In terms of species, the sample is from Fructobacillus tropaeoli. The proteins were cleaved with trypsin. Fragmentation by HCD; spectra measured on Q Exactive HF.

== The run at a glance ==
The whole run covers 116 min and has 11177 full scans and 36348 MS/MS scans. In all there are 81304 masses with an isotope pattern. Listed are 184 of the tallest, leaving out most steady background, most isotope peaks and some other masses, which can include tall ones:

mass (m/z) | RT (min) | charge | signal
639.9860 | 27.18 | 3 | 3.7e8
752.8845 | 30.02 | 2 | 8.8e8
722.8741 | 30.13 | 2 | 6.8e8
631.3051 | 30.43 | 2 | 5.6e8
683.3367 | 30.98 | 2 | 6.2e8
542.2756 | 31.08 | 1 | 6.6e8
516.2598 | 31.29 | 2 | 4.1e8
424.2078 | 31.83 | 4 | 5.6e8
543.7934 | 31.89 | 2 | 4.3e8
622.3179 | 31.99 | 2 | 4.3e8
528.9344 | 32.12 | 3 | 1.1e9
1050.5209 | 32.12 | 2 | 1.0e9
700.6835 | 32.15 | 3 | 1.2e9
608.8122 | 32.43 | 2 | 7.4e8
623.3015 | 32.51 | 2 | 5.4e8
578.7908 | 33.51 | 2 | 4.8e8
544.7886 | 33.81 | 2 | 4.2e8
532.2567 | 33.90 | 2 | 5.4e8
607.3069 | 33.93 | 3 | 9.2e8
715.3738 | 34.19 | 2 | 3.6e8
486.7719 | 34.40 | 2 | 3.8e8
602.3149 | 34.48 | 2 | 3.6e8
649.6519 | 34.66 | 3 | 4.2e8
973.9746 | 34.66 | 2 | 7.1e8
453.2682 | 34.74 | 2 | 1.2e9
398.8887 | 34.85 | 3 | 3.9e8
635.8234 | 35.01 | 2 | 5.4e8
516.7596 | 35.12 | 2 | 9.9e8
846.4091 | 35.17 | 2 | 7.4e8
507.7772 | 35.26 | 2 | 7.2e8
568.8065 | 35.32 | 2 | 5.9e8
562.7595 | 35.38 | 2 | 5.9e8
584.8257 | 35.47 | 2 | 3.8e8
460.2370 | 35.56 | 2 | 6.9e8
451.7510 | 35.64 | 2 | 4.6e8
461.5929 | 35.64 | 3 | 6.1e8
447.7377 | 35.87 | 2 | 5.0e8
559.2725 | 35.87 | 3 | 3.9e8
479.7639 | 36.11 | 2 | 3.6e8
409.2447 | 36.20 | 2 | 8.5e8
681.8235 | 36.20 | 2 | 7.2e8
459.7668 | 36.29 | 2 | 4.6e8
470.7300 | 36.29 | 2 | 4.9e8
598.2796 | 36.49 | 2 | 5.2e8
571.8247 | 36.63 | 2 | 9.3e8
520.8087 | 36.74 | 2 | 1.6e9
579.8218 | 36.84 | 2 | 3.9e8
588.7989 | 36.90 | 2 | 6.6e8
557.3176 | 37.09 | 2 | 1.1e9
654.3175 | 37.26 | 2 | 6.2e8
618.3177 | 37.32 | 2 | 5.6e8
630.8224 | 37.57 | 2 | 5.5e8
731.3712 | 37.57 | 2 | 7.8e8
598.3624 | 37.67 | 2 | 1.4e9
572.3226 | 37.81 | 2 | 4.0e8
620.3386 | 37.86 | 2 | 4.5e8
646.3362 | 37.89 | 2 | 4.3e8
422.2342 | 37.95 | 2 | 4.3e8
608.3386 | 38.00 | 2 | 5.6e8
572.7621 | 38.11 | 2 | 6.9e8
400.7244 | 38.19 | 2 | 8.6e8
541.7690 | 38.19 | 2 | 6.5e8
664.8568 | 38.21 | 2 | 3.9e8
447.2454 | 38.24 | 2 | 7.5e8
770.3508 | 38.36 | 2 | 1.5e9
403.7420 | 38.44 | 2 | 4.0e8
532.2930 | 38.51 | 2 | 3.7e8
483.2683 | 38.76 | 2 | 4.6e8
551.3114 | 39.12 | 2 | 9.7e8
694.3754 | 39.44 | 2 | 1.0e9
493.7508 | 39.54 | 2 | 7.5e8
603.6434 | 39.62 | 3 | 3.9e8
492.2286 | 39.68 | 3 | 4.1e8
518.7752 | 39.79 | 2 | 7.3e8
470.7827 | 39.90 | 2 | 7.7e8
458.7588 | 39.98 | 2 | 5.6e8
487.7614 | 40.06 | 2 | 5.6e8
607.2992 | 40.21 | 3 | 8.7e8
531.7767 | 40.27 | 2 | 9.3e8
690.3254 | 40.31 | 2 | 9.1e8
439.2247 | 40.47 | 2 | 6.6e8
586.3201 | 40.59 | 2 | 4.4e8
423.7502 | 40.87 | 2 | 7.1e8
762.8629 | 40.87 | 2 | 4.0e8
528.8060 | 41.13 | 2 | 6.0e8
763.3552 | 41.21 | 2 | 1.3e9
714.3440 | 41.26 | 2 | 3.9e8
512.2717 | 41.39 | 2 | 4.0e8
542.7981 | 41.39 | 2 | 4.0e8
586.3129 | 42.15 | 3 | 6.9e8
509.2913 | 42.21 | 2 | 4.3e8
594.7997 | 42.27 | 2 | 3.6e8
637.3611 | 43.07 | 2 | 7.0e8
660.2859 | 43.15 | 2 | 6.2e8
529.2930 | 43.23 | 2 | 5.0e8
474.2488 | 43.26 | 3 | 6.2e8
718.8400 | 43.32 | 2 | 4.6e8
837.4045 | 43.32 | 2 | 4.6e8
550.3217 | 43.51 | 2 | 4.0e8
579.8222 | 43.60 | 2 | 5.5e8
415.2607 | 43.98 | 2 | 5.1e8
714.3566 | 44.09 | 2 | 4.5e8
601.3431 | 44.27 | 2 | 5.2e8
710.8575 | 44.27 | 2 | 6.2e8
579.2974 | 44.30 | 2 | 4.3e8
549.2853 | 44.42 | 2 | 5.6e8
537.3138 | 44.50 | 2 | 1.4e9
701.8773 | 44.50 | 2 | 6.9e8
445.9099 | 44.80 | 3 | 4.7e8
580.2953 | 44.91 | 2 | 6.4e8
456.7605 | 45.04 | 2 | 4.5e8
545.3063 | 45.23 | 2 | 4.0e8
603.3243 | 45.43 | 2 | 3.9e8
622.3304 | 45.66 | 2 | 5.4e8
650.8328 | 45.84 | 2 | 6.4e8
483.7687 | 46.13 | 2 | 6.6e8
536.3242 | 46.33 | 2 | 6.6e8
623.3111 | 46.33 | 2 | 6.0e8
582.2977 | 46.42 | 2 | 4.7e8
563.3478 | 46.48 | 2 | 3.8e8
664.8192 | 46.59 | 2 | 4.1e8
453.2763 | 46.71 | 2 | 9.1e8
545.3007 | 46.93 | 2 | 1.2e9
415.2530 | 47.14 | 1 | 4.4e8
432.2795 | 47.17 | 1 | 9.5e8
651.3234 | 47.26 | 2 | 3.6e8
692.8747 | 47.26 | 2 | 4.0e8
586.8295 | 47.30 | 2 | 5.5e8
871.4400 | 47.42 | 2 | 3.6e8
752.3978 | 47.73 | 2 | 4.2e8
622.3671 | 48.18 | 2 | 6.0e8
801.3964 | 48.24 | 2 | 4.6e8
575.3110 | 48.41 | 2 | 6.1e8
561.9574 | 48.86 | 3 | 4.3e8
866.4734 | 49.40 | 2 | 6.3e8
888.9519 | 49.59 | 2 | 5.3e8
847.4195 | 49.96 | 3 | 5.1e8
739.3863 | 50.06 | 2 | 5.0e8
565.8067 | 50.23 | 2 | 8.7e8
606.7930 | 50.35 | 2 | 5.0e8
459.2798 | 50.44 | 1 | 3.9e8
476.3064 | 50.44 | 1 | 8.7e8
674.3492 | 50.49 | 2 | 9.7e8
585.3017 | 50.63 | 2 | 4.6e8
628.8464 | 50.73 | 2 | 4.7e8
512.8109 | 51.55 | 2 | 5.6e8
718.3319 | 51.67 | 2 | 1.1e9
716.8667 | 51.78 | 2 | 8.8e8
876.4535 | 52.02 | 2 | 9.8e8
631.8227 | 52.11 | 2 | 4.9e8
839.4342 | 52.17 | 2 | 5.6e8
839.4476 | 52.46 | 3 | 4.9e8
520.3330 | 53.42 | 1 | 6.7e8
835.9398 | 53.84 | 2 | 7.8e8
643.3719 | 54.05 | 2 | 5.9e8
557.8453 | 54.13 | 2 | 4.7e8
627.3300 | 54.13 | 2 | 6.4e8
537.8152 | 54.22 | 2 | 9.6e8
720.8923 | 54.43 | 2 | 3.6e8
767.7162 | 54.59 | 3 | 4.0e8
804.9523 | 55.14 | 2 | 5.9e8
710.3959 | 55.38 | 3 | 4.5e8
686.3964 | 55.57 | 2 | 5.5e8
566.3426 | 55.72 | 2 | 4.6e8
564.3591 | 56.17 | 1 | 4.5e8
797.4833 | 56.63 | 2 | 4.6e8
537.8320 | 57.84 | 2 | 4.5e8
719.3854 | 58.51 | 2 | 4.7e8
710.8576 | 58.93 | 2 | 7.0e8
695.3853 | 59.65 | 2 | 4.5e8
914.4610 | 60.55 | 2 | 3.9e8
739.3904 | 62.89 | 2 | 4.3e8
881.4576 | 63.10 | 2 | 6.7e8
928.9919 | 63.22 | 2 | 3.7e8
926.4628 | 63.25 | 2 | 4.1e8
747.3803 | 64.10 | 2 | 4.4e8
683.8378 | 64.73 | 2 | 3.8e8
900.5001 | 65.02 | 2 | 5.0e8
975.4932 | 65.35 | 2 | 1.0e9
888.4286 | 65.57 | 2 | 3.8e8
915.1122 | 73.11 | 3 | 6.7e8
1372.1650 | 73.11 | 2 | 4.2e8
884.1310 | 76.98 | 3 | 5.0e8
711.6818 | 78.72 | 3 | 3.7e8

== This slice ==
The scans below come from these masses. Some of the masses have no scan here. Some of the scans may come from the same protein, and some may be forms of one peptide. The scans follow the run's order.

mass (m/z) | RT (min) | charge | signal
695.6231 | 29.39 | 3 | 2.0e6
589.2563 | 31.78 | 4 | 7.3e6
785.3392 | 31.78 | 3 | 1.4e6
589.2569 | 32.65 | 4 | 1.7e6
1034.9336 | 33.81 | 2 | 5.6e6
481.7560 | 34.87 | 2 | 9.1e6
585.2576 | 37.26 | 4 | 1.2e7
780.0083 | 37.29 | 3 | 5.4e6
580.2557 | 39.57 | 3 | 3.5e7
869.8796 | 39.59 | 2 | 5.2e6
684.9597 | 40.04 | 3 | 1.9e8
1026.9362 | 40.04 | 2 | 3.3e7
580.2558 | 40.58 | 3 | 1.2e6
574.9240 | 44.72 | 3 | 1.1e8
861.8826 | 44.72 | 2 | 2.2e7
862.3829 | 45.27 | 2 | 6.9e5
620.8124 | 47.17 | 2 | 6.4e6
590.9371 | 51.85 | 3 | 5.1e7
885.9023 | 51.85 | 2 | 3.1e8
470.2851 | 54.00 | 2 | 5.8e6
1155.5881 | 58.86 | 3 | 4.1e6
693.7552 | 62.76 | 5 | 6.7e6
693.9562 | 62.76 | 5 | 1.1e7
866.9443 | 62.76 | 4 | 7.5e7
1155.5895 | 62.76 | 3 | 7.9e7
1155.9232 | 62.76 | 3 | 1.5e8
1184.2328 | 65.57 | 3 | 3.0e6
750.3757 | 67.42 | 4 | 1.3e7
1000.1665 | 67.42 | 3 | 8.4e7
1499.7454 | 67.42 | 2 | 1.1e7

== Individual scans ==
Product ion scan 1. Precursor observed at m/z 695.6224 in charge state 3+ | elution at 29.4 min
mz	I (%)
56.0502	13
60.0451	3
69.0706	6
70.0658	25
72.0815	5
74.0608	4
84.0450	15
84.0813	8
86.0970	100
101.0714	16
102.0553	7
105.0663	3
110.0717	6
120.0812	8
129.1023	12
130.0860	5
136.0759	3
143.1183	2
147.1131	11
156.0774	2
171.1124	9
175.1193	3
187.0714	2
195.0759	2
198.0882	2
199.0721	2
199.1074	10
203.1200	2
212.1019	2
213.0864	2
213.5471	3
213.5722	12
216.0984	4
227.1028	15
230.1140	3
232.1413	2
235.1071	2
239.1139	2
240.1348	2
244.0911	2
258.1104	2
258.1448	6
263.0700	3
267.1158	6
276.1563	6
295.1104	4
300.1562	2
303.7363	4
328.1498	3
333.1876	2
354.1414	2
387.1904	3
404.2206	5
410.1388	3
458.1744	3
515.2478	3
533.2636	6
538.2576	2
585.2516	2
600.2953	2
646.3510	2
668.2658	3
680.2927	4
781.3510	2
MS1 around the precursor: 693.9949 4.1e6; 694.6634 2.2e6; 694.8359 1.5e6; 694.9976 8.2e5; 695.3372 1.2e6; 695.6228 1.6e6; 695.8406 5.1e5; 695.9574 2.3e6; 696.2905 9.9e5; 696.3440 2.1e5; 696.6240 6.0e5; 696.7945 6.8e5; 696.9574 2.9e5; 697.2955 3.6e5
Marked peaks:
y1 147.11
y1^2 74.06
y2 276.16
y3 404.22
y4 533.26
y5 680.29
b2 171.11
b3 300.16
b5 538.26
b8 781.35
y1-18 129.10
y1-17 130.09
y2-18 258.14
y3-17 387.19
y4-18 515.25
a2 143.12
int(GE) 187.07
int(SQ-18) 198.09
int(SQ) 216.10
int(EQ-28) 230.11
int(TH) 239.11
int(DGA) 244.09
int(EQ) 258.11
int(M(+15.99)D) 263.07
int(FM(+15.99)-28) 267.12
int(FM(+15.99)) 295.11
int(THD) 354.14
int(M(+15.99)DF) 410.14
immonium S 60.05
immonium E-18 84.05
immonium K-17 84.08
immonium L/I 86.10
immonium Q 101.07
immonium E 102.06
immonium H 110.07
immonium F 120.08
Likeliest peptide: IGETHDGASQM(+15.99)DFM(+15.99)EQEK [0.99]

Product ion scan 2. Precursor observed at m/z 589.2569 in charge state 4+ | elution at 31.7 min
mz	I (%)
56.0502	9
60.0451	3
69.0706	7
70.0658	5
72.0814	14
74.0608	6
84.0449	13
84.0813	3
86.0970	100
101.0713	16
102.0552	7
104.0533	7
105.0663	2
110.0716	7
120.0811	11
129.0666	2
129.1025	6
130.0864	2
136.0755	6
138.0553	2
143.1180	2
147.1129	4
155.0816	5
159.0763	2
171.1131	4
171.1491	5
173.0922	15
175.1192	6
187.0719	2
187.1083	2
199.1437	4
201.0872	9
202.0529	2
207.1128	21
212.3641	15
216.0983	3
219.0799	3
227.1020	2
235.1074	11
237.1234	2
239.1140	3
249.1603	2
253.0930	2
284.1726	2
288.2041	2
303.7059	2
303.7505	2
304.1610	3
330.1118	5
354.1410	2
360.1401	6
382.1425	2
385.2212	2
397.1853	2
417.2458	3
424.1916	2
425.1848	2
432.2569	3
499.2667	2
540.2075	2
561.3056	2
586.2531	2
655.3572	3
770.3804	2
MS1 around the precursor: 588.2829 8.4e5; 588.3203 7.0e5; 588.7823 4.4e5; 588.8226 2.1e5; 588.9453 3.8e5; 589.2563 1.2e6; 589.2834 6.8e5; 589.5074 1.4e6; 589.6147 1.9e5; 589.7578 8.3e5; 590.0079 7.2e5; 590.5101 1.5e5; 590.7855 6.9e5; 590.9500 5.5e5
Marked peaks:
y1 175.12
y2 304.16
y3 432.26
y4 561.31
b2 171.11
a2 143.12
int(GAS) 216.10
int(THD) 354.14
immonium S 60.05
immonium T 74.06
immonium E-18 84.04
immonium K-17 84.08
immonium L/I 86.10
immonium Q 101.07
immonium E 102.06
immonium M 104.05
immonium H 110.07
immonium F 120.08
Likeliest peptide: IGETHDGASQMDFM(+15.99)EQEKER [0.55]; IGETHDGASQM(+15.99)DFMEQEKER [0.35]
The doubt is over which residue is modified.

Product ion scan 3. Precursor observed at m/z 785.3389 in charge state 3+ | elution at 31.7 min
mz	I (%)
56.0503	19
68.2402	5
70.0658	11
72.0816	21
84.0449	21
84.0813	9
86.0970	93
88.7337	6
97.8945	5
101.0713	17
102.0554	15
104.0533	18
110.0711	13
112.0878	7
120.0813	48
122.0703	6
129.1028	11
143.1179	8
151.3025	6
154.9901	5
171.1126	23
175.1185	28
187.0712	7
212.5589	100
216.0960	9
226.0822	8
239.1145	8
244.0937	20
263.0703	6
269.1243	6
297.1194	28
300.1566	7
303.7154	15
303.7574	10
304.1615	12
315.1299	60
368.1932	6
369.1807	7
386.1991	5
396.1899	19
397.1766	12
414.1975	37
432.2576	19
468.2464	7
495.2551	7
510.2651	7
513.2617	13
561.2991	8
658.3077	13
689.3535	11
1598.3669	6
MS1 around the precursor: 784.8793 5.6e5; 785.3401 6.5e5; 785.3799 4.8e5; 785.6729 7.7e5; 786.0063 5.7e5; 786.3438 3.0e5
Marked peaks:
y1 175.12
y2 304.16
y3 432.26
y4 561.30
y5 689.35
b2 171.11
b3 300.16
a2 143.12
int(GAS) 216.10
int(DGA) 244.09
immonium E-18 84.04
immonium K-17 84.08
immonium L/I 86.10
immonium Q 101.07
immonium E 102.06
immonium M 104.05
immonium H 110.07
immonium R-17 112.09
immonium F 120.08
Likeliest peptide: IGETHDGASQMDFM(+15.99)EQEKER [0.50]; IGETHDGASQM(+15.99)DFMEQEKER [0.40]
The doubt is over which residue is modified.

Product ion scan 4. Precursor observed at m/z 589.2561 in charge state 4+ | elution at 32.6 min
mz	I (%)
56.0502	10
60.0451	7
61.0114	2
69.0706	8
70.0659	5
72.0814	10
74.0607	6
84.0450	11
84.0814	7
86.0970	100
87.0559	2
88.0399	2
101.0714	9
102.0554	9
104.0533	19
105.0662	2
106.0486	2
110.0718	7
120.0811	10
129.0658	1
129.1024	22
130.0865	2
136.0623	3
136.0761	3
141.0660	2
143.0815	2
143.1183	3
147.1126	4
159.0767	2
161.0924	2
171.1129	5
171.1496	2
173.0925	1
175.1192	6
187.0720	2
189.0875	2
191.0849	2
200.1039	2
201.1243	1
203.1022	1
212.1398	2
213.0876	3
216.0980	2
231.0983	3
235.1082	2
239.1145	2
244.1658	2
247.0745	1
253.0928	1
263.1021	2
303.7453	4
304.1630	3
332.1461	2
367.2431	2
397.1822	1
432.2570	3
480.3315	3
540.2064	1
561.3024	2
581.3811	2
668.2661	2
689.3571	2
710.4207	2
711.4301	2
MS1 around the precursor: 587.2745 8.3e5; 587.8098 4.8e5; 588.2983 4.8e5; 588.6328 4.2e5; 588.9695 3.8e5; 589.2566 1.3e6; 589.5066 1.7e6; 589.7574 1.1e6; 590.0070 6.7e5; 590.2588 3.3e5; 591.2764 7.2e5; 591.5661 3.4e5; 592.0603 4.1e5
Marked peaks:
y1 175.12
y2 304.16
y3 432.26
y4 561.30
y5 689.36
b2 171.11
a2 143.12
int(GA) 129.07
int(AS-18) 141.07
int(AS) 159.08
int(GE) 187.07
int(ET-28) 203.10
int(ET-18) 213.09
int(SQ) 216.10
int(ET) 231.10
int(DF-28) 235.11
int(TH) 239.11
int(MD) 247.07
int(HD) 253.09
int(DF) 263.10
immonium S 60.05
immonium T 74.06
immonium E-18 84.05
immonium K-17 84.08
immonium L/I 86.10
immonium D 88.04
immonium Q 101.07
immonium E 102.06
immonium M 104.05
immonium H 110.07
immonium F 120.08
Likeliest peptide: IGETHDGASQMDFM(+15.99)EQEKER [0.55]; IGETHDGASQM(+15.99)DFMEQEKER [0.35]
The doubt is over which residue is modified.

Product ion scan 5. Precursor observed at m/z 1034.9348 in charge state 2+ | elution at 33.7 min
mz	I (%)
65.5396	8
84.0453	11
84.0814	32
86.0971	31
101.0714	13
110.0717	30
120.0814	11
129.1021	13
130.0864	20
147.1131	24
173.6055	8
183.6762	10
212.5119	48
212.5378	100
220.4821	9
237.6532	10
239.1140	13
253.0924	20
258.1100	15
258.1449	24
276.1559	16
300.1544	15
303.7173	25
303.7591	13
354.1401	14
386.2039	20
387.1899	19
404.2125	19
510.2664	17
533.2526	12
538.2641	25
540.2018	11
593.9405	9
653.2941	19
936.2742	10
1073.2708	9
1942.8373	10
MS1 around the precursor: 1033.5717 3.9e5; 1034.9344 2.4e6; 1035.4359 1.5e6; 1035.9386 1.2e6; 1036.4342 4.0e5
Compared with scan 1, this peptide measures about 15.99 Da lighter. The peaks in common include that scan's b3, b5, y1, y2, y3 and y4.
Marked peaks:
y1 147.11
y2 276.16
y3 404.21
y4 533.25
b3 300.15
b5 538.26
b6 653.29
y1-18 129.10
y1-17 130.09
y2-18 258.14
y3-18 386.20
y3-17 387.19
a5 510.27
int(THD) 354.14
immonium E-18 84.05
immonium K-17 84.08
immonium L/I 86.10
immonium Q 101.07
immonium H 110.07
immonium F 120.08
Likeliest peptide: IGETHDGASQM(+15.99)DFMEQEK [0.80]; IGETHDGASQMDFM(+15.99)EQEK [0.05]
The doubt is over which residue is modified.

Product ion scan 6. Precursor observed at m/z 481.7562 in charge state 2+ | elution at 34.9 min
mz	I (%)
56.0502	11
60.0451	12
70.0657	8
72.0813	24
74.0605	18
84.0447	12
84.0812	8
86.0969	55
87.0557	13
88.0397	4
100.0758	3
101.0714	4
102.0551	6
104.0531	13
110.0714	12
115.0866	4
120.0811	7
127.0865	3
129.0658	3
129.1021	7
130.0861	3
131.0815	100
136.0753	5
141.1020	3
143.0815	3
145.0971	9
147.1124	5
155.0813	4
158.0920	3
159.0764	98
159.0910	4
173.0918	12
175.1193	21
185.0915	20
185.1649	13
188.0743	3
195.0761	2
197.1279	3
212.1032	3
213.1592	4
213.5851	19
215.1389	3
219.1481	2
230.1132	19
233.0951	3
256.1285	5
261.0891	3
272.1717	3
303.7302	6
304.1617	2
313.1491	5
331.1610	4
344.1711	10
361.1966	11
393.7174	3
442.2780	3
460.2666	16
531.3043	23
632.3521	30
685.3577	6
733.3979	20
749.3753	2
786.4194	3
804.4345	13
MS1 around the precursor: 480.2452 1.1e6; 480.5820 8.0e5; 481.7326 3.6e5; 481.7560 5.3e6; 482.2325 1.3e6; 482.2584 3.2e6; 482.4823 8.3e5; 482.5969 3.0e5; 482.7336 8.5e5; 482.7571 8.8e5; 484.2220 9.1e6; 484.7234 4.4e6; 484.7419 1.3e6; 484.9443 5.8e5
Marked peaks:
y1 175.12
y2 361.20
y3 460.27
y4 531.30
y5 632.35
y6 733.40
y7 804.43
b2 159.08
b3 230.11
b4 331.16
y1-17 158.09
y2-17 344.17
y7-18 786.42
y7-18^2 393.72
b3-18 212.10
b4-18 313.15
a1 60.05
a2 131.08
int(AA-28) 115.09
int(AA) 143.08
int(AT-28) 145.10
int(AT-18) 155.08
int(AT) 173.09
immonium V 72.08
immonium T 74.06
immonium W 159.09
Likeliest peptide: SAATTAVWR [0.99]

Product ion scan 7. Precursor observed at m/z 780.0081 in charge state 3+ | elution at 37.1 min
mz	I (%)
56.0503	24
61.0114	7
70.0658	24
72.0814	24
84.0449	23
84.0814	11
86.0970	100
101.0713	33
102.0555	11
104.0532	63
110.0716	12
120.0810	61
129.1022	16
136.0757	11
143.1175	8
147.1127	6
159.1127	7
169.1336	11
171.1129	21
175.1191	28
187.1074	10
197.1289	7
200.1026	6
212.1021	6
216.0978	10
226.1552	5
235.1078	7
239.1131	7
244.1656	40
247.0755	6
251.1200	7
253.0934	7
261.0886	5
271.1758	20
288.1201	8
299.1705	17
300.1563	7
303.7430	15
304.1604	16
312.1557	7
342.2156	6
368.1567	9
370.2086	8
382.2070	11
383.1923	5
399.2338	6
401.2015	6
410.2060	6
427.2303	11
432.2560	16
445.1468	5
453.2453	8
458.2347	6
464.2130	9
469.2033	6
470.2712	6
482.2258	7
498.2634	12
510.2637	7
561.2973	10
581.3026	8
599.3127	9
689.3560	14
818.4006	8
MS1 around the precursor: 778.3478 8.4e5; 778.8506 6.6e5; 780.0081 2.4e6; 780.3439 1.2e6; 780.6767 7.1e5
Marked peaks:
y1 175.12
y2 304.16
y3 432.26
y4 561.30
y5 689.36
y6 818.40
b2 171.11
b3 300.16
b4 401.20
b4-18 383.19
a2 143.12
int(SQ) 216.10
int(TH) 239.11
int(MD) 247.08
int(HD) 253.09
int(ME) 261.09
int(GET) 288.12
int(ETH) 368.16
immonium E-18 84.04
immonium K-17 84.08
immonium L/I 86.10
immonium Q 101.07
immonium E 102.06
immonium M 104.05
immonium H 110.07
immonium F 120.08
Likeliest peptide: IGETHDGASQMDFMEQEKER [0.90]

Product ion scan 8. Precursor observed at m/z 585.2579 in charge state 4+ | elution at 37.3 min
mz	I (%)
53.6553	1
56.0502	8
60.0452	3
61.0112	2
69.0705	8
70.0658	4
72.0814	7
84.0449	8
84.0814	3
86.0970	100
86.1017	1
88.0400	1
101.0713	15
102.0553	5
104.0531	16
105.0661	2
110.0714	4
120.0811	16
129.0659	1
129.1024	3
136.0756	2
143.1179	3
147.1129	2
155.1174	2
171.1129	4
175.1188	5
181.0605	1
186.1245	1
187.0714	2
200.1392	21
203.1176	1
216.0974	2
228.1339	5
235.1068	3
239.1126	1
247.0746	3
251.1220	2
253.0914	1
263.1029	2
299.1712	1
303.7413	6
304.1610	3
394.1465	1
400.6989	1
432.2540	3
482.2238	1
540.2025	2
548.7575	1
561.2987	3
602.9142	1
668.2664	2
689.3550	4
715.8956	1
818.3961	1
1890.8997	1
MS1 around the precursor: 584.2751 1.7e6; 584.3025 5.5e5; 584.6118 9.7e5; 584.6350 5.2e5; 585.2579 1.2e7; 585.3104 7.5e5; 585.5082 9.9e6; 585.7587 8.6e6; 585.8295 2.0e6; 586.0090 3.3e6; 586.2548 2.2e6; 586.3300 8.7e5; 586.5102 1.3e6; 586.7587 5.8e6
Same neutral mass as scan 7, at another charge and at about the same time. Recurring here: scan 7's b2, y1, y2, y3, y4, y5 and y6.
Marked peaks:
y1 175.12
y2 304.16
y3 432.25
y4 561.30
y5 689.36
y6 818.40
y8^2 548.76
b2 171.11
y6-18^2 400.70
a2 143.12
int(GA) 129.07
int(GE) 187.07
int(SQ) 216.10
int(DF-28) 235.11
int(TH) 239.11
int(MD) 247.07
int(HD) 253.09
int(DF) 263.10
immonium S 60.05
immonium E-18 84.04
immonium K-17 84.08
immonium L/I 86.10
immonium D 88.04
immonium Q 101.07
immonium E 102.06
immonium M 104.05
immonium H 110.07
immonium F 120.08
Likeliest peptide: IGETHDGASQMDFMEQEKER [0.90]

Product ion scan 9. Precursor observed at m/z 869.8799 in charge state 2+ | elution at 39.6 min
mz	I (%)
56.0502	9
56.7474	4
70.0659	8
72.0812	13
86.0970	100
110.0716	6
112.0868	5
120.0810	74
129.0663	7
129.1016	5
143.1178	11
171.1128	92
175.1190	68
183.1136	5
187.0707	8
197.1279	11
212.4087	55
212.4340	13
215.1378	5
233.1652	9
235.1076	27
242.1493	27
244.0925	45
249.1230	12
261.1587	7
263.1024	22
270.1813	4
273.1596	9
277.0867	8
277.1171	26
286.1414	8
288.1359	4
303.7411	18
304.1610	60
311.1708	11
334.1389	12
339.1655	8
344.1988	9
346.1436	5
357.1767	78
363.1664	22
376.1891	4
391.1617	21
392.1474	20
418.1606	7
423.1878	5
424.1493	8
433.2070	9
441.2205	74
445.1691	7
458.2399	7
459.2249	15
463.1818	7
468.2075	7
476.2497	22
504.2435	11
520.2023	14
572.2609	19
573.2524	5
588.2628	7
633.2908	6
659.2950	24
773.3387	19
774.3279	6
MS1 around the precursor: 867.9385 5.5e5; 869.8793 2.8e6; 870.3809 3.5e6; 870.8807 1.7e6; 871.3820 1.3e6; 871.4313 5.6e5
Marked peaks:
y1 175.12
y2 304.16
y3 441.22
y4 572.26
y5 659.30
y6 773.34
b2 171.11
b3 242.15
b4 357.18
b5 504.24
b6 633.29
b4-18 339.17
a2 143.12
a5 476.25
int(GA) 129.07
int(AD) 187.07
int(DF-28) 235.11
int(GAD) 244.09
int(FE-28) 249.12
int(DF) 263.10
int(EM(+15.99)) 277.09
int(FE) 277.12
int(ADF) 334.14
int(GADF) 391.16
int(DFE) 392.15
int(ADFE) 463.18
immonium V 72.08
immonium L/I 86.10
immonium H 110.07
immonium R-17 112.09
immonium F 120.08
Likeliest peptide: LGADFEM(+15.99)SVNSMHER [0.99]

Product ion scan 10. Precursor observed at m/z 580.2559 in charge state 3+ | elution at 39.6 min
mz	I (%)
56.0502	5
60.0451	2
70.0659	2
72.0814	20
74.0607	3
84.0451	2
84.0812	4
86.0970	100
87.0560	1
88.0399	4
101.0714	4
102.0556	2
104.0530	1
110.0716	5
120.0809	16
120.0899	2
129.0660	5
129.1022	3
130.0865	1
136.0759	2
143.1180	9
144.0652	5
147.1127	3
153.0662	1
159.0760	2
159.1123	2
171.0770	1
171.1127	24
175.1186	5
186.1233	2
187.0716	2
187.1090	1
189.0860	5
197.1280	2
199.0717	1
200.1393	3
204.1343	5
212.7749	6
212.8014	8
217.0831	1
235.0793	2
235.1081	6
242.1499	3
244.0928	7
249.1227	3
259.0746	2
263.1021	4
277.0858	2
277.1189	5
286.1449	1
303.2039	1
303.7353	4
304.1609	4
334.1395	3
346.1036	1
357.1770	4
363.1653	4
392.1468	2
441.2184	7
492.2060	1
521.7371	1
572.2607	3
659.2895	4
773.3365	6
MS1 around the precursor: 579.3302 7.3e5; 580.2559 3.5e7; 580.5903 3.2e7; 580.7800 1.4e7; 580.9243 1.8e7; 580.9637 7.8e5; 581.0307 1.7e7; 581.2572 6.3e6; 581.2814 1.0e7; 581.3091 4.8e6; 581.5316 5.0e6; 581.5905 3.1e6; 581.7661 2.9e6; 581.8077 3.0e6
The same neutral mass as scan 9, in a different charge state and at about the same time. The peaks in common include scan 9's b3, b4, y1, y2, y3, y4, y5 and y6.
Marked peaks:
y1 175.12
y2 304.16
y3 441.22
y4 572.26
y5 659.29
y6 773.34
b2 171.11
b3 242.15
b4 357.18
a2 143.12
int(GA-28) 101.07
int(GA) 129.07
int(AD-28) 159.08
int(SV-28) 159.11
int(AD) 187.07
int(SV) 187.11
int(DF-28) 235.11
int(GAD) 244.09
int(FE-28) 249.12
int(EM(+15.99)-18) 259.07
int(DF) 263.10
int(EM(+15.99)) 277.09
int(FE) 277.12
int(ADF) 334.14
int(DFE) 392.15
immonium S 60.05
immonium V 72.08
immonium E-18 84.05
immonium L/I 86.10
immonium N 87.06
immonium D 88.04
immonium E 102.06
immonium M 104.05
immonium H 110.07
immonium F 120.08
Likeliest peptide: LGADFEM(+15.99)SVNSMHER [0.99]

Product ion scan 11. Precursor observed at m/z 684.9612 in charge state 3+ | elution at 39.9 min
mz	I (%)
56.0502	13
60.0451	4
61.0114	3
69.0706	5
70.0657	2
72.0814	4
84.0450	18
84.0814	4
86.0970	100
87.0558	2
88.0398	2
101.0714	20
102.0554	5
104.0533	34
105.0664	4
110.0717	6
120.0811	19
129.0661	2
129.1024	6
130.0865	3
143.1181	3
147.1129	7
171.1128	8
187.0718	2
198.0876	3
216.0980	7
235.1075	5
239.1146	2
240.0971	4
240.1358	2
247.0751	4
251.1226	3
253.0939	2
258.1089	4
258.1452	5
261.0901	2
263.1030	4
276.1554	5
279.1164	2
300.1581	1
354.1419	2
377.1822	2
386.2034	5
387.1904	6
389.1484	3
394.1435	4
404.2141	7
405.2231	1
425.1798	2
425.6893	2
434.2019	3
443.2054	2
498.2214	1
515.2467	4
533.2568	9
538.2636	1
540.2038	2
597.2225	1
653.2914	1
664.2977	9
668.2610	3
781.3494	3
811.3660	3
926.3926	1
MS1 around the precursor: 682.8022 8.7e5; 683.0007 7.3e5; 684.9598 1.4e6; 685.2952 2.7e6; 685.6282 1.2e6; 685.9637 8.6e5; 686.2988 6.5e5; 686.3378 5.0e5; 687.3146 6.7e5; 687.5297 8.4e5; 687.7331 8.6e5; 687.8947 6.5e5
Against scan 1, the neutral mass is about 31.98 Da lighter. Shared peaks include that scan's b2, b3, b5, b8, y1, y2, y3 and y4.
Marked peaks:
y1 147.11
y2 276.16
y3 404.21
y4 533.26
y5 664.30
y6 811.37
y7 926.39
b2 171.11
b3 300.16
b5 538.26
b6 653.29
b8 781.35
y1-18 129.10
y1-17 130.09
y2-18 258.15
y3-18 386.20
y3-17 387.19
y4-18 515.25
b9-18^2 425.69
a2 143.12
int(GA) 129.07
int(GE) 187.07
int(SQ-18) 198.09
int(SQ) 216.10
int(DF-28) 235.11
int(TH) 239.11
int(EQ-18) 240.10
int(MD) 247.08
int(FM-28) 251.12
int(HD) 253.09
int(EQ) 258.11
int(ME) 261.09
int(DF) 263.10
int(FM) 279.12
int(THD) 354.14
int(MEQ) 389.15
int(MDF) 394.14
int(GETH) 425.18
immonium S 60.05
immonium E-18 84.05
immonium K-17 84.08
immonium L/I 86.10
immonium D 88.04
immonium Q 101.07
immonium E 102.06
immonium M 104.05
immonium H 110.07
immonium F 120.08
Likeliest peptide: IGETHDGASQMDFMEQEK [0.99]

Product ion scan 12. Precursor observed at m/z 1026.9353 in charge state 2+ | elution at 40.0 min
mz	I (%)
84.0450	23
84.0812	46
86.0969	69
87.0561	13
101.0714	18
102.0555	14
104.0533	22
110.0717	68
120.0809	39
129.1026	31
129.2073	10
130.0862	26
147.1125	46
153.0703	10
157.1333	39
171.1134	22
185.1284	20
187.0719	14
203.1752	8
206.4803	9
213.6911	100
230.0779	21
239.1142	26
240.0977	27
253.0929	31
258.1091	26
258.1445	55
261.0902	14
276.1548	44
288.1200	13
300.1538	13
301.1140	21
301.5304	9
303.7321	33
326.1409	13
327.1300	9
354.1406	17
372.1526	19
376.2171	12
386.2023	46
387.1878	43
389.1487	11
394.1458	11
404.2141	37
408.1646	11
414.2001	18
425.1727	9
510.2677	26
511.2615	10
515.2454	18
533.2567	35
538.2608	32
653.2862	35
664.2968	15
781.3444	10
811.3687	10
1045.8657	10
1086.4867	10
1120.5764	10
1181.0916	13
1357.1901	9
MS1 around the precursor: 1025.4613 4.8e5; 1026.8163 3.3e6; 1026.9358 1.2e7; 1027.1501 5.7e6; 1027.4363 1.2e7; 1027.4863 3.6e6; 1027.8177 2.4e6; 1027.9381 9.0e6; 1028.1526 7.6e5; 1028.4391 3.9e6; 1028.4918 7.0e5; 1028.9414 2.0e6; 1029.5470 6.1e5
Same neutral mass as scan 11, at another charge and at about the same time. The peaks in common include scan 11's b6, b8, y1, y2, y3, y4, y5 and y6.
Marked peaks:
y1 147.11
y2 276.15
y3 404.21
y4 533.26
y5 664.30
y6 811.37
b2 171.11
b3 300.15
b5 538.26
b6 653.29
b8 781.34
y1-18 129.10
y1-17 130.09
y2-18 258.14
y3-18 386.20
y3-17 387.19
y4-18 515.25
a5 510.27
int(GE) 187.07
int(TH) 239.11
int(EQ-18) 240.10
int(HD) 253.09
int(EQ) 258.11
int(ME) 261.09
int(GET) 288.12
int(THD) 354.14
int(MEQ) 389.15
immonium E-18 84.05
immonium K-17 84.08
immonium L/I 86.10
immonium Q 101.07
immonium E 102.06
immonium M 104.05
immonium H 110.07
immonium F 120.08
Likeliest peptide: IGETHDGASQMDFMEQEK [0.99]

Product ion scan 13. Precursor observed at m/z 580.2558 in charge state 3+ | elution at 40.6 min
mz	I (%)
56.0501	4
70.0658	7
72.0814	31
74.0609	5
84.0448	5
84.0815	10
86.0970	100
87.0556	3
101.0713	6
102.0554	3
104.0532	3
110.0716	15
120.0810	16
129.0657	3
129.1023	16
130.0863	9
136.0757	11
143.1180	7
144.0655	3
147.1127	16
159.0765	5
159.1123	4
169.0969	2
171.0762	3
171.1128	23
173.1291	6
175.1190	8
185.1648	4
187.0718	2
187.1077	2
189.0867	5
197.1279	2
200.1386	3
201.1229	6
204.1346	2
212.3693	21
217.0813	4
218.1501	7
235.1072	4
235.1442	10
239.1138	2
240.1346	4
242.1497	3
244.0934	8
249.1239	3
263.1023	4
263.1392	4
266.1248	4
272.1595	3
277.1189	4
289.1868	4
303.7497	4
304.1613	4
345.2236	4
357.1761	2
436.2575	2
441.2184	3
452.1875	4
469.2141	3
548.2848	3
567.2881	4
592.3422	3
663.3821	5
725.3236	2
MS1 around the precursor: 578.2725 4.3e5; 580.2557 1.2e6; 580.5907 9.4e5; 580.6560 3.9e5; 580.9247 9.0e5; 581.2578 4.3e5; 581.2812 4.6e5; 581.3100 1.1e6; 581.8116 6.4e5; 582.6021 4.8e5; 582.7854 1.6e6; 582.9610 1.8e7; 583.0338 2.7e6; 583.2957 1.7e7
Same precursor as scan 10. Recurring here: that scan's b2, b3, b4, y1, y2 and y3.
Marked peaks:
y1 175.12
y2 304.16
y3 441.22
b2 171.11
b3 242.15
b4 357.18
a2 143.12
int(GA-28) 101.07
int(GA) 129.07
int(AD-28) 159.08
int(SV-28) 159.11
int(SV-18) 169.10
int(AD) 187.07
int(SV) 187.11
int(DF-28) 235.11
int(GAD) 244.09
int(FE-28) 249.12
int(DF) 263.10
int(FE) 277.12
immonium V 72.08
immonium E-18 84.04
immonium L/I 86.10
immonium N 87.06
immonium E 102.06
immonium M 104.05
immonium H 110.07
immonium F 120.08
Likeliest peptide: LGADFEM(+15.99)SVNSMHER [0.50]; LGADFEMSVNSM(+15.99)HER [0.40]
The doubt is over which residue is modified.

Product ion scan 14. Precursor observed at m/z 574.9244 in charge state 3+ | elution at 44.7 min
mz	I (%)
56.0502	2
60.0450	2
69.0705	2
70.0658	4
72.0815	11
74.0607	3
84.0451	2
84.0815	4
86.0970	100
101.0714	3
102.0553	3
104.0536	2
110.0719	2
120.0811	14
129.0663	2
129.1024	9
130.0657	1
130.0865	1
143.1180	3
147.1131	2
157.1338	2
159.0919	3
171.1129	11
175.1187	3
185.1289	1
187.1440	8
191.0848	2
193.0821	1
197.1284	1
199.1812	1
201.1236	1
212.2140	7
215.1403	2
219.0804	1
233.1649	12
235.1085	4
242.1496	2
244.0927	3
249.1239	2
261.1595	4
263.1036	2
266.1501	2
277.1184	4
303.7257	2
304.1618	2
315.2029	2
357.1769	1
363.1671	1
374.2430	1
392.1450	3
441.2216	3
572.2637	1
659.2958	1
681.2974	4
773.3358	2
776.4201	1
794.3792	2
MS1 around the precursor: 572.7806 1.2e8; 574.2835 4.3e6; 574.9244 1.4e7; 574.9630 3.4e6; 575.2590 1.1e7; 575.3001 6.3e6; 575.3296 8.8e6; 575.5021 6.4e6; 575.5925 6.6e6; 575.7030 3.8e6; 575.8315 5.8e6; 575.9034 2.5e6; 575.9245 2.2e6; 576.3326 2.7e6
Against scan 9, the neutral mass is about 15.99 Da lighter. The peaks in common include scan 9's b3, b4, y1, y2, y3, y4, y5 and y6.
Marked peaks:
y1 175.12
y2 304.16
y3 441.22
y4 572.26
y5 659.30
y6 773.34
b2 171.11
b3 242.15
b4 357.18
a2 143.12
int(GA-28) 101.07
int(GA) 129.07
int(MS-28) 191.08
int(MS) 219.08
int(DF-28) 235.11
int(GAD) 244.09
int(FE-28) 249.12
int(DF) 263.10
int(FE) 277.12
int(DFE) 392.15
immonium S 60.05
immonium V 72.08
immonium E-18 84.05
immonium L/I 86.10
immonium E 102.06
immonium M 104.05
immonium H 110.07
immonium F 120.08
Likeliest peptide: LGADFEMSVNSMHER [0.99]

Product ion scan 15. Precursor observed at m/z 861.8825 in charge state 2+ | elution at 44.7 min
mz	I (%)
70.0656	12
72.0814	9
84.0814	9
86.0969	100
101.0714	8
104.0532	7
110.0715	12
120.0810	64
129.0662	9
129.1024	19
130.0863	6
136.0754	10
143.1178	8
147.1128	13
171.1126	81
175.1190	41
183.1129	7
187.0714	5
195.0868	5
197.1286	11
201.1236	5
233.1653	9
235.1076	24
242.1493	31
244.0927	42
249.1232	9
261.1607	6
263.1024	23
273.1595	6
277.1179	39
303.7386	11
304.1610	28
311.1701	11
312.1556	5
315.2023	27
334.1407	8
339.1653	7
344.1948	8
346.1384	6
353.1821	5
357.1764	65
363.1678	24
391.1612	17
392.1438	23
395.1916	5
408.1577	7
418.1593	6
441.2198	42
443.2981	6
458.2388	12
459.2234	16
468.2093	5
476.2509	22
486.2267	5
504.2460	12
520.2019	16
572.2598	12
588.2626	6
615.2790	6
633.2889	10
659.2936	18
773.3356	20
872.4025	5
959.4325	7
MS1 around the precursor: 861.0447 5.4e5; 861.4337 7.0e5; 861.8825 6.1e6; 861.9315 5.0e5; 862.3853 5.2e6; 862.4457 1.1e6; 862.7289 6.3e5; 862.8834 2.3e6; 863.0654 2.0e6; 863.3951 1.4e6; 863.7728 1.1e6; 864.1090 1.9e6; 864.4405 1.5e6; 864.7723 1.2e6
Same neutral mass as scan 14, in a different charge state and at about the same time. Recurring here: that scan's b3, b4, y1, y2, y3, y4, y5 and y6.
Marked peaks:
y1 175.12
y2 304.16
y3 441.22
y4 572.26
y5 659.29
y6 773.34
y7 872.40
y8 959.43
b2 171.11
b3 242.15
b4 357.18
b5 504.25
b6 633.29
b4-18 339.17
b6-18 615.28
a2 143.12
a5 476.25
int(GA-28) 101.07
int(GA) 129.07
int(AD) 187.07
int(DF-28) 235.11
int(GAD) 244.09
int(FE-28) 249.12
int(DF) 263.10
int(FE) 277.12
int(ADF) 334.14
int(GADF) 391.16
int(DFE) 392.14
int(FEM) 408.16
immonium V 72.08
immonium L/I 86.10
immonium M 104.05
immonium H 110.07
immonium F 120.08
Likeliest peptide: LGADFEMSVNSMHER [0.99]

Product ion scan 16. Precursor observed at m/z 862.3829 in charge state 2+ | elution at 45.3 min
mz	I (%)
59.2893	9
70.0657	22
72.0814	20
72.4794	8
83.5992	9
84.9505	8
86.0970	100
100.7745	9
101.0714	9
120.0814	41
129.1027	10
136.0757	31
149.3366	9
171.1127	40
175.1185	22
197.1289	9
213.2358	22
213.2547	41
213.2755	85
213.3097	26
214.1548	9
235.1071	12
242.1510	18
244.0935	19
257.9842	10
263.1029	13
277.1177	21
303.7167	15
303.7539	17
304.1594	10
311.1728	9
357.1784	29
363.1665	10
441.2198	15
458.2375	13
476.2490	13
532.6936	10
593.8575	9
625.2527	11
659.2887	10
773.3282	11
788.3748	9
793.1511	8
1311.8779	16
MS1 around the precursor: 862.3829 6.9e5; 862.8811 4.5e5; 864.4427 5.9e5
Marked peaks:
y1 175.12
y2 304.16
y3 441.22
y5 659.29
y6 773.33
b2 171.11
b3 242.15
b4 357.18
a3 214.15
int(GAD) 244.09
immonium V 72.08
immonium L/I 86.10
immonium F 120.08
Likeliest peptide: LGADFEMSVNSMHER at M+1 [0.99]

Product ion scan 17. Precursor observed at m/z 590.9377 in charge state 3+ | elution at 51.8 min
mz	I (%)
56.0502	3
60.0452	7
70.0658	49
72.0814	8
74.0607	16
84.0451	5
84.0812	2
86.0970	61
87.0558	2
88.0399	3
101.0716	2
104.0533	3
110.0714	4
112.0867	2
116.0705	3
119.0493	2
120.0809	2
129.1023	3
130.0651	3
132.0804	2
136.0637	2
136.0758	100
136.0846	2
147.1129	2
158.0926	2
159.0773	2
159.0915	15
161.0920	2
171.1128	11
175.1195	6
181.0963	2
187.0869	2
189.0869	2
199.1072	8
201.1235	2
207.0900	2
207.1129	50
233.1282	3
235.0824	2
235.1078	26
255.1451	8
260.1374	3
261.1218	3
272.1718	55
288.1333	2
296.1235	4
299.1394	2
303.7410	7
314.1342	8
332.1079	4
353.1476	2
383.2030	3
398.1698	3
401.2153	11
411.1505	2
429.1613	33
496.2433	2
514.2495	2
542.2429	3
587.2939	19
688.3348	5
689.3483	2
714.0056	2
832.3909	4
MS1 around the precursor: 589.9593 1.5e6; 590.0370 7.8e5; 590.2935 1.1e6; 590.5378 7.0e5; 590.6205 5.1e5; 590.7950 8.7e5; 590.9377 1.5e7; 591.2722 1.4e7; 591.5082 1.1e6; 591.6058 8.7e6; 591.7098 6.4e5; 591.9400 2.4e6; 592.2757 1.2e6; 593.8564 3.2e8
Marked peaks:
y1 175.12
y2 272.17
y3 401.22
y4 587.29
y5 688.33
y7 832.39
b2 235.11
b3 398.17
y1-17 158.09
y2-17 255.15
y3-18 383.20
a2 207.11
int(ST-28) 161.09
int(LG) 171.11
int(PT-18) 181.10
int(ST) 189.09
int(PT) 199.11
int(YP-28) 233.13
int(TW-28) 260.14
int(YP) 261.12
int(TW) 288.13
int(PTD-18) 296.12
int(PTD) 314.13
int(TDD) 332.11
int(PTDD) 429.16
int(PTDDL) 542.24
immonium S 60.05
immonium P 70.07
immonium T 74.06
immonium E-18 84.05
immonium L/I 86.10
immonium D 88.04
immonium R-17 112.09
immonium Y 136.08
immonium W 159.09
Likeliest peptide: AYYPTDDLGSTWEPR [0.99]

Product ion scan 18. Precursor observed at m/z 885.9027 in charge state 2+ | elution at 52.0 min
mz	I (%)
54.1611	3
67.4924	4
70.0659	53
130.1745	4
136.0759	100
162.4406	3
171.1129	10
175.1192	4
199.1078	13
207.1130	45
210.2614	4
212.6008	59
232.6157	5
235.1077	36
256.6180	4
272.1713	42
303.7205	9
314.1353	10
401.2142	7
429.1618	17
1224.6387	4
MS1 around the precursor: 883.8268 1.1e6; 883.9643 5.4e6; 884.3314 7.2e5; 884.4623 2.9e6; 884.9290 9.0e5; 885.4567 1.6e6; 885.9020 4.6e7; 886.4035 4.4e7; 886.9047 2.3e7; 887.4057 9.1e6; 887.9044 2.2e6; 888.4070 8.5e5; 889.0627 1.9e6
Same neutral mass as scan 17, in a different charge state and at about the same time. The peaks in common include scan 17's b2, y1, y2 and y3.
Marked peaks:
y1 175.12
y2 272.17
y3 401.21
b2 235.11
a2 207.11
int(LG) 171.11
int(PT) 199.11
int(PTD) 314.14
int(PTDD) 429.16
immonium P 70.07
immonium Y 136.08
Likeliest peptide: AYYPTDDLGSTWEPR [0.90]

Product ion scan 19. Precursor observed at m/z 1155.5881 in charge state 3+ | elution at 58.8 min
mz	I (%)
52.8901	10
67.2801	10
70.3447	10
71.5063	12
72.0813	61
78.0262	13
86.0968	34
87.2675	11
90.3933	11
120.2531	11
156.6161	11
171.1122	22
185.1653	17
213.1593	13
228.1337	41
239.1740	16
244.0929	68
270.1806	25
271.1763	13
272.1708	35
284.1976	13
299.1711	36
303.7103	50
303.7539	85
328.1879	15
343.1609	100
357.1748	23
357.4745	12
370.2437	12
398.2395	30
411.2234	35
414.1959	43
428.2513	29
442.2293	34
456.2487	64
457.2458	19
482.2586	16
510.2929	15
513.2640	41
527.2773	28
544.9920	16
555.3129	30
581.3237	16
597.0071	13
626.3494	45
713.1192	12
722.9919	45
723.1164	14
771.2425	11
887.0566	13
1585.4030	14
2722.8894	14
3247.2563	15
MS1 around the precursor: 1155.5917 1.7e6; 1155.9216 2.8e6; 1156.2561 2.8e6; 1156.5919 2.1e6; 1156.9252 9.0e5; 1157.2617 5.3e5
Marked peaks:
y2 272.17
b2 213.16
b3 328.19
b5 456.25
b6 555.31
b7 626.35
a2 185.17
a5 428.25
int(GAV) 228.13
int(DGA) 244.09
int(VAV) 270.18
int(AVL) 284.20
int(GAVA) 299.17
int(DGAV) 343.16
int(LDGA) 357.17
immonium V 72.08
immonium L/I 86.10
Likeliest peptide: VLDGAVAVLDGAAGVEPQTETVWHQATTYNVPR [0.60]

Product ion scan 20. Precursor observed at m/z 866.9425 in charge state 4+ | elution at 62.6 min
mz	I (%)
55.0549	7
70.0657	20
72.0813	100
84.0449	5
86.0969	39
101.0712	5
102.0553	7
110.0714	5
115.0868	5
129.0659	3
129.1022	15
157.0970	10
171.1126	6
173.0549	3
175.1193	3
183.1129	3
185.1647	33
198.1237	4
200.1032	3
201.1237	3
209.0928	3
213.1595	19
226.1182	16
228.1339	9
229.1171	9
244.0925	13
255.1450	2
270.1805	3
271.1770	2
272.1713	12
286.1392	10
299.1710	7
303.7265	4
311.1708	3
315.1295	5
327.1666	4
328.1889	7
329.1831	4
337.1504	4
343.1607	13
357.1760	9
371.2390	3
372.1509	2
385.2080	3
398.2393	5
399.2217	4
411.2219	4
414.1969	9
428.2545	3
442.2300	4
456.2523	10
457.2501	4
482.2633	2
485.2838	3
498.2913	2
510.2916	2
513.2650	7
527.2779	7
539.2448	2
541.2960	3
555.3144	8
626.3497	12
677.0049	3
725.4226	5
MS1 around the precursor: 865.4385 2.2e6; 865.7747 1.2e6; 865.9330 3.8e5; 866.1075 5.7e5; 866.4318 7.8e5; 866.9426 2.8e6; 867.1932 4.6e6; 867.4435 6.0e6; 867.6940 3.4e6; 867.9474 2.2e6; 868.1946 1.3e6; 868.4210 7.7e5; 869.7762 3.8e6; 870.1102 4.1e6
Marked peaks:
y1 175.12
y2 272.17
y3 371.24
y4 485.28
b2 213.16
b3 328.19
b4 385.21
b5 456.25
b6 555.31
b7 626.35
b8 725.42
y2-17 255.15
a2 185.16
int(GA) 129.07
int(GV-28) 129.10
int(GV) 157.10
int(AV) 171.11
int(DG) 173.05
int(TV-18) 183.11
int(PQ-28) 198.12
int(QA) 200.10
int(TV) 201.12
int(PQ) 226.12
int(GAV) 228.13
int(LD) 229.12
int(DGA) 244.09
int(VAV) 270.18
int(LDG) 286.14
int(GAVA) 299.17
int(NVP) 311.17
int(DGAA) 315.13
int(PQT) 327.17
int(DGAV) 343.16
int(LDGA) 357.18
int(AVLD) 399.22
immonium P 70.07
immonium V 72.08
immonium E-18 84.04
immonium L/I 86.10
immonium Q 101.07
immonium E 102.06
immonium H 110.07
Likeliest peptide: VLDGAVAVLDGAAGVEPQTETVWHQATTYNVPR [0.90]

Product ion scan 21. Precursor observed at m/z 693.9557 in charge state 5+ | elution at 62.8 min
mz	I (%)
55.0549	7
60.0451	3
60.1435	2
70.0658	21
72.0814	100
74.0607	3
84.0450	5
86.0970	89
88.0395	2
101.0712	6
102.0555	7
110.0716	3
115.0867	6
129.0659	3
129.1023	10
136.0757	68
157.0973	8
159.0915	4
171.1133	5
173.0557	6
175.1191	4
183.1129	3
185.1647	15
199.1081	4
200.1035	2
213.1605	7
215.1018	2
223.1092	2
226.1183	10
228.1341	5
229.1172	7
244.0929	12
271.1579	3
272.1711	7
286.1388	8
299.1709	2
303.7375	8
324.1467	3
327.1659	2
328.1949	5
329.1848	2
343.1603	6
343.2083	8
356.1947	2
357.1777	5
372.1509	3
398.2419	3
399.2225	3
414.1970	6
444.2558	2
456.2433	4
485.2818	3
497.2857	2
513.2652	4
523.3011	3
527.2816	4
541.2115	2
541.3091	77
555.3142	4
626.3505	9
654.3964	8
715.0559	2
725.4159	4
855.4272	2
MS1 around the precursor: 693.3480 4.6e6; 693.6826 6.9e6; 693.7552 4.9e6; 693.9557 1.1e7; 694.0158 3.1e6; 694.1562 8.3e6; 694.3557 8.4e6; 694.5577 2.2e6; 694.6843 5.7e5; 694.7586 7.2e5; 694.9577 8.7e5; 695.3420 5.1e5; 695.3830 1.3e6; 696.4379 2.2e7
Marked peaks:
y1 175.12
y2 272.17
y4 485.28
b2 213.16
b5 456.24
b6 555.31
b7 626.35
b8 725.42
a2 185.16
int(GA) 129.07
int(GV-28) 129.10
int(GV) 157.10
int(AV) 171.11
int(DG) 173.06
int(QA) 200.10
int(PQ) 226.12
int(GAV) 228.13
int(LD) 229.12
int(DGA) 244.09
int(LDG) 286.14
int(GAVA) 299.17
int(WH) 324.15
int(PQT) 327.17
int(DGAV) 343.16
int(LDGA) 357.18
int(AVLD) 399.22
immonium P 70.07
immonium V 72.08
immonium T 74.06
immonium E-18 84.05
immonium L/I 86.10
immonium D 88.04
immonium Q 101.07
immonium E 102.06
immonium H 110.07
immonium Y 136.08
immonium W 159.09
Likeliest peptide: VLDGAVAVLDGAAGVEPQTETVWHQATTYNVPR at M+1 [0.75]

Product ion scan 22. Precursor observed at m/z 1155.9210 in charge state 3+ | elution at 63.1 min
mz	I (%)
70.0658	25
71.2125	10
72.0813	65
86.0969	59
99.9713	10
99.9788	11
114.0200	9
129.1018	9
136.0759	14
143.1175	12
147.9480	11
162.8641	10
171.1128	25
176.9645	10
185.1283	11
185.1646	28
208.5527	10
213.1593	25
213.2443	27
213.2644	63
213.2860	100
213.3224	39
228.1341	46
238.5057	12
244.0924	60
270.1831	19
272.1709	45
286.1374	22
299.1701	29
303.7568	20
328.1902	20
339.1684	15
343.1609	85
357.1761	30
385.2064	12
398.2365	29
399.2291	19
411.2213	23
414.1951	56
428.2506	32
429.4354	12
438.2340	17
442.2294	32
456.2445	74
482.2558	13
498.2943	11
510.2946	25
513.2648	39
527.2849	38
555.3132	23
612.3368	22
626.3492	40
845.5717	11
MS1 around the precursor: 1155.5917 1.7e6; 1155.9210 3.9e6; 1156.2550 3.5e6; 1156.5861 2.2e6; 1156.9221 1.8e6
Marked peaks:
y2 272.17
b2 213.16
b4 385.21
b5 456.24
b6 555.31
b7 626.35
b5-18 438.23
a2 185.16
a5 428.25
int(GAV) 228.13
int(DGA) 244.09
int(VAV) 270.18
int(LDG) 286.14
int(GAVA) 299.17
int(DGAV) 343.16
int(LDGA) 357.18
immonium P 70.07
immonium V 72.08
immonium L/I 86.10
immonium Y 136.08
Likeliest peptide: VLDGAVAVLDGAAGVEPQTETVWHQATTYNVPR at M+1 [0.60]

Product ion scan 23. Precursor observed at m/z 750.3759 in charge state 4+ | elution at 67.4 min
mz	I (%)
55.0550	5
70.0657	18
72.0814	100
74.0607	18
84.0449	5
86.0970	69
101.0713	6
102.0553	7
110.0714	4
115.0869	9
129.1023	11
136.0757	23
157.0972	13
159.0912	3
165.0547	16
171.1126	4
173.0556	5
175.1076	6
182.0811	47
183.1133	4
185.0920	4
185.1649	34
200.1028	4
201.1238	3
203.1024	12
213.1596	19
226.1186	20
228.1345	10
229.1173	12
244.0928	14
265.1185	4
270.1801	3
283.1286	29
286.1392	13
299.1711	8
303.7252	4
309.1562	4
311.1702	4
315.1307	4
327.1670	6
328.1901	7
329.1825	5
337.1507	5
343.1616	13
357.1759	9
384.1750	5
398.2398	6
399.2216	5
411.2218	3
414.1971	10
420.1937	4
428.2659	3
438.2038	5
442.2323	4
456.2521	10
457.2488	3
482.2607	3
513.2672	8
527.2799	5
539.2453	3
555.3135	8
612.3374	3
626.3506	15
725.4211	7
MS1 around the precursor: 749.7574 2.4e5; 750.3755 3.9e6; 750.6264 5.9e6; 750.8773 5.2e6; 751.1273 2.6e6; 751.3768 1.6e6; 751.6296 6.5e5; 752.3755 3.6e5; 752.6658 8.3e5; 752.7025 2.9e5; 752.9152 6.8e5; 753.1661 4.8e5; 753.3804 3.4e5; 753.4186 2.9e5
Against scan 20, this peptide measures about 466.27 Da lighter. Shared peaks include scan 20's b2, b3, b6, b7 and b8.
Marked peaks:
y1 182.08
y2 283.13
y3 384.18
b2 213.16
b3 328.19
b6 555.31
b7 626.35
b8 725.42
y2-18 265.12
a2 185.16
int(GV-28) 129.10
int(GV) 157.10
int(AV) 171.11
int(DG) 173.06
int(TT-28) 175.11
int(TV-18) 183.11
int(TT-18) 185.09
int(QA) 200.10
int(TV) 201.12
int(TT) 203.10
int(PQ) 226.12
int(GAV) 228.13
int(LD) 229.12
int(DGA) 244.09
int(VAV) 270.18
int(LDG) 286.14
int(GAVA) 299.17
int(PQT-18) 309.16
int(DGAA) 315.13
int(PQT) 327.17
int(DGAV) 343.16
int(LDGA) 357.18
int(AVLD) 399.22
immonium P 70.07
immonium V 72.08
immonium T 74.06
immonium E-18 84.04
immonium L/I 86.10
immonium Q 101.07
immonium E 102.06
immonium H 110.07
immonium Y 136.08
immonium W 159.09
Likeliest peptide: VLDGAVAVLDGAAGVEPQTETVWHQATTY [0.90]

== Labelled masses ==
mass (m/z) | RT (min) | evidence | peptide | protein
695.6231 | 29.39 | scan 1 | IGETHDGASQM(+15.99)DFM(+15.99)EQEK | fusA
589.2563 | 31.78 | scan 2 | IGETHDGASQMDFM(+15.99)EQEKER (site uncertain) | fusA
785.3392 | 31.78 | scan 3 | IGETHDGASQMDFM(+15.99)EQEKER (site uncertain) | fusA
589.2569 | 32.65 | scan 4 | IGETHDGASQMDFM(+15.99)EQEKER (site uncertain) | fusA
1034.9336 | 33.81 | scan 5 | IGETHDGASQM(+15.99)DFMEQEK (site uncertain) | fusA
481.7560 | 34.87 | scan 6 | SAATTAVWR | fusA
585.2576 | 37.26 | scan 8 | IGETHDGASQMDFMEQEKER | fusA
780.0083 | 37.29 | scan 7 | IGETHDGASQMDFMEQEKER | fusA
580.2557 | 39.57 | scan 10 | LGADFEM(+15.99)SVNSMHER | fusA
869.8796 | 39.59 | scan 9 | LGADFEM(+15.99)SVNSMHER | fusA
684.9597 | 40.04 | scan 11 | IGETHDGASQMDFMEQEK | fusA
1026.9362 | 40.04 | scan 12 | IGETHDGASQMDFMEQEK | fusA
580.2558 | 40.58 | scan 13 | LGADFEM(+15.99)SVNSMHER (site uncertain) | fusA
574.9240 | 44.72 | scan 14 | LGADFEMSVNSMHER | fusA
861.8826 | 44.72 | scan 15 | LGADFEMSVNSMHER | fusA
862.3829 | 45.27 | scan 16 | LGADFEMSVNSMHER at M+1 | fusA
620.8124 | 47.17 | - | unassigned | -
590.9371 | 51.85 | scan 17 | AYYPTDDLGSTWEPR | fusA
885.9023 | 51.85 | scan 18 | AYYPTDDLGSTWEPR | fusA
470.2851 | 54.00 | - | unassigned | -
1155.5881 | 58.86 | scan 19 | VLDGAVAVLDGAAGVEPQTETVWHQATTYNVPR (uncertain) | fusA, if the peptide is right
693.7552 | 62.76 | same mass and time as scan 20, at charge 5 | VLDGAVAVLDGAAGVEPQTETVWHQATTYNVPR | fusA
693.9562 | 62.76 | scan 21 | VLDGAVAVLDGAAGVEPQTETVWHQATTYNVPR at M+1 (uncertain) | fusA, if the peptide is right
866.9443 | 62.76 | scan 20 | VLDGAVAVLDGAAGVEPQTETVWHQATTYNVPR | fusA
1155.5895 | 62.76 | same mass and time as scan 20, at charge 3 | VLDGAVAVLDGAAGVEPQTETVWHQATTYNVPR | fusA
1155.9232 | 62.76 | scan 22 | VLDGAVAVLDGAAGVEPQTETVWHQATTYNVPR at M+1 (uncertain) | fusA, if the peptide is right
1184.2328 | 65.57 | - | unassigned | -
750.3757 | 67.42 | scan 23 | VLDGAVAVLDGAAGVEPQTETVWHQATTY | fusA
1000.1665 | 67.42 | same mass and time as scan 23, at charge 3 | VLDGAVAVLDGAAGVEPQTETVWHQATTY | fusA
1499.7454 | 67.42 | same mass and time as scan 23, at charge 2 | VLDGAVAVLDGAAGVEPQTETVWHQATTY | fusA

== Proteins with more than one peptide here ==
- Scans 1, 2, 3, 4, 5, 6, 7, 8, 9, 10, 11, 12, 13, 14, 15, 16, 17, 18, 20 and 23: 7 peptides of Elongation factor G (fusA, A0A3F3HA15). These scans cover residues 41-60, 66-74, 108-140, 150-164 and 193-207 of its 703 residues. Scans 19, 21 and 22 may belong here too.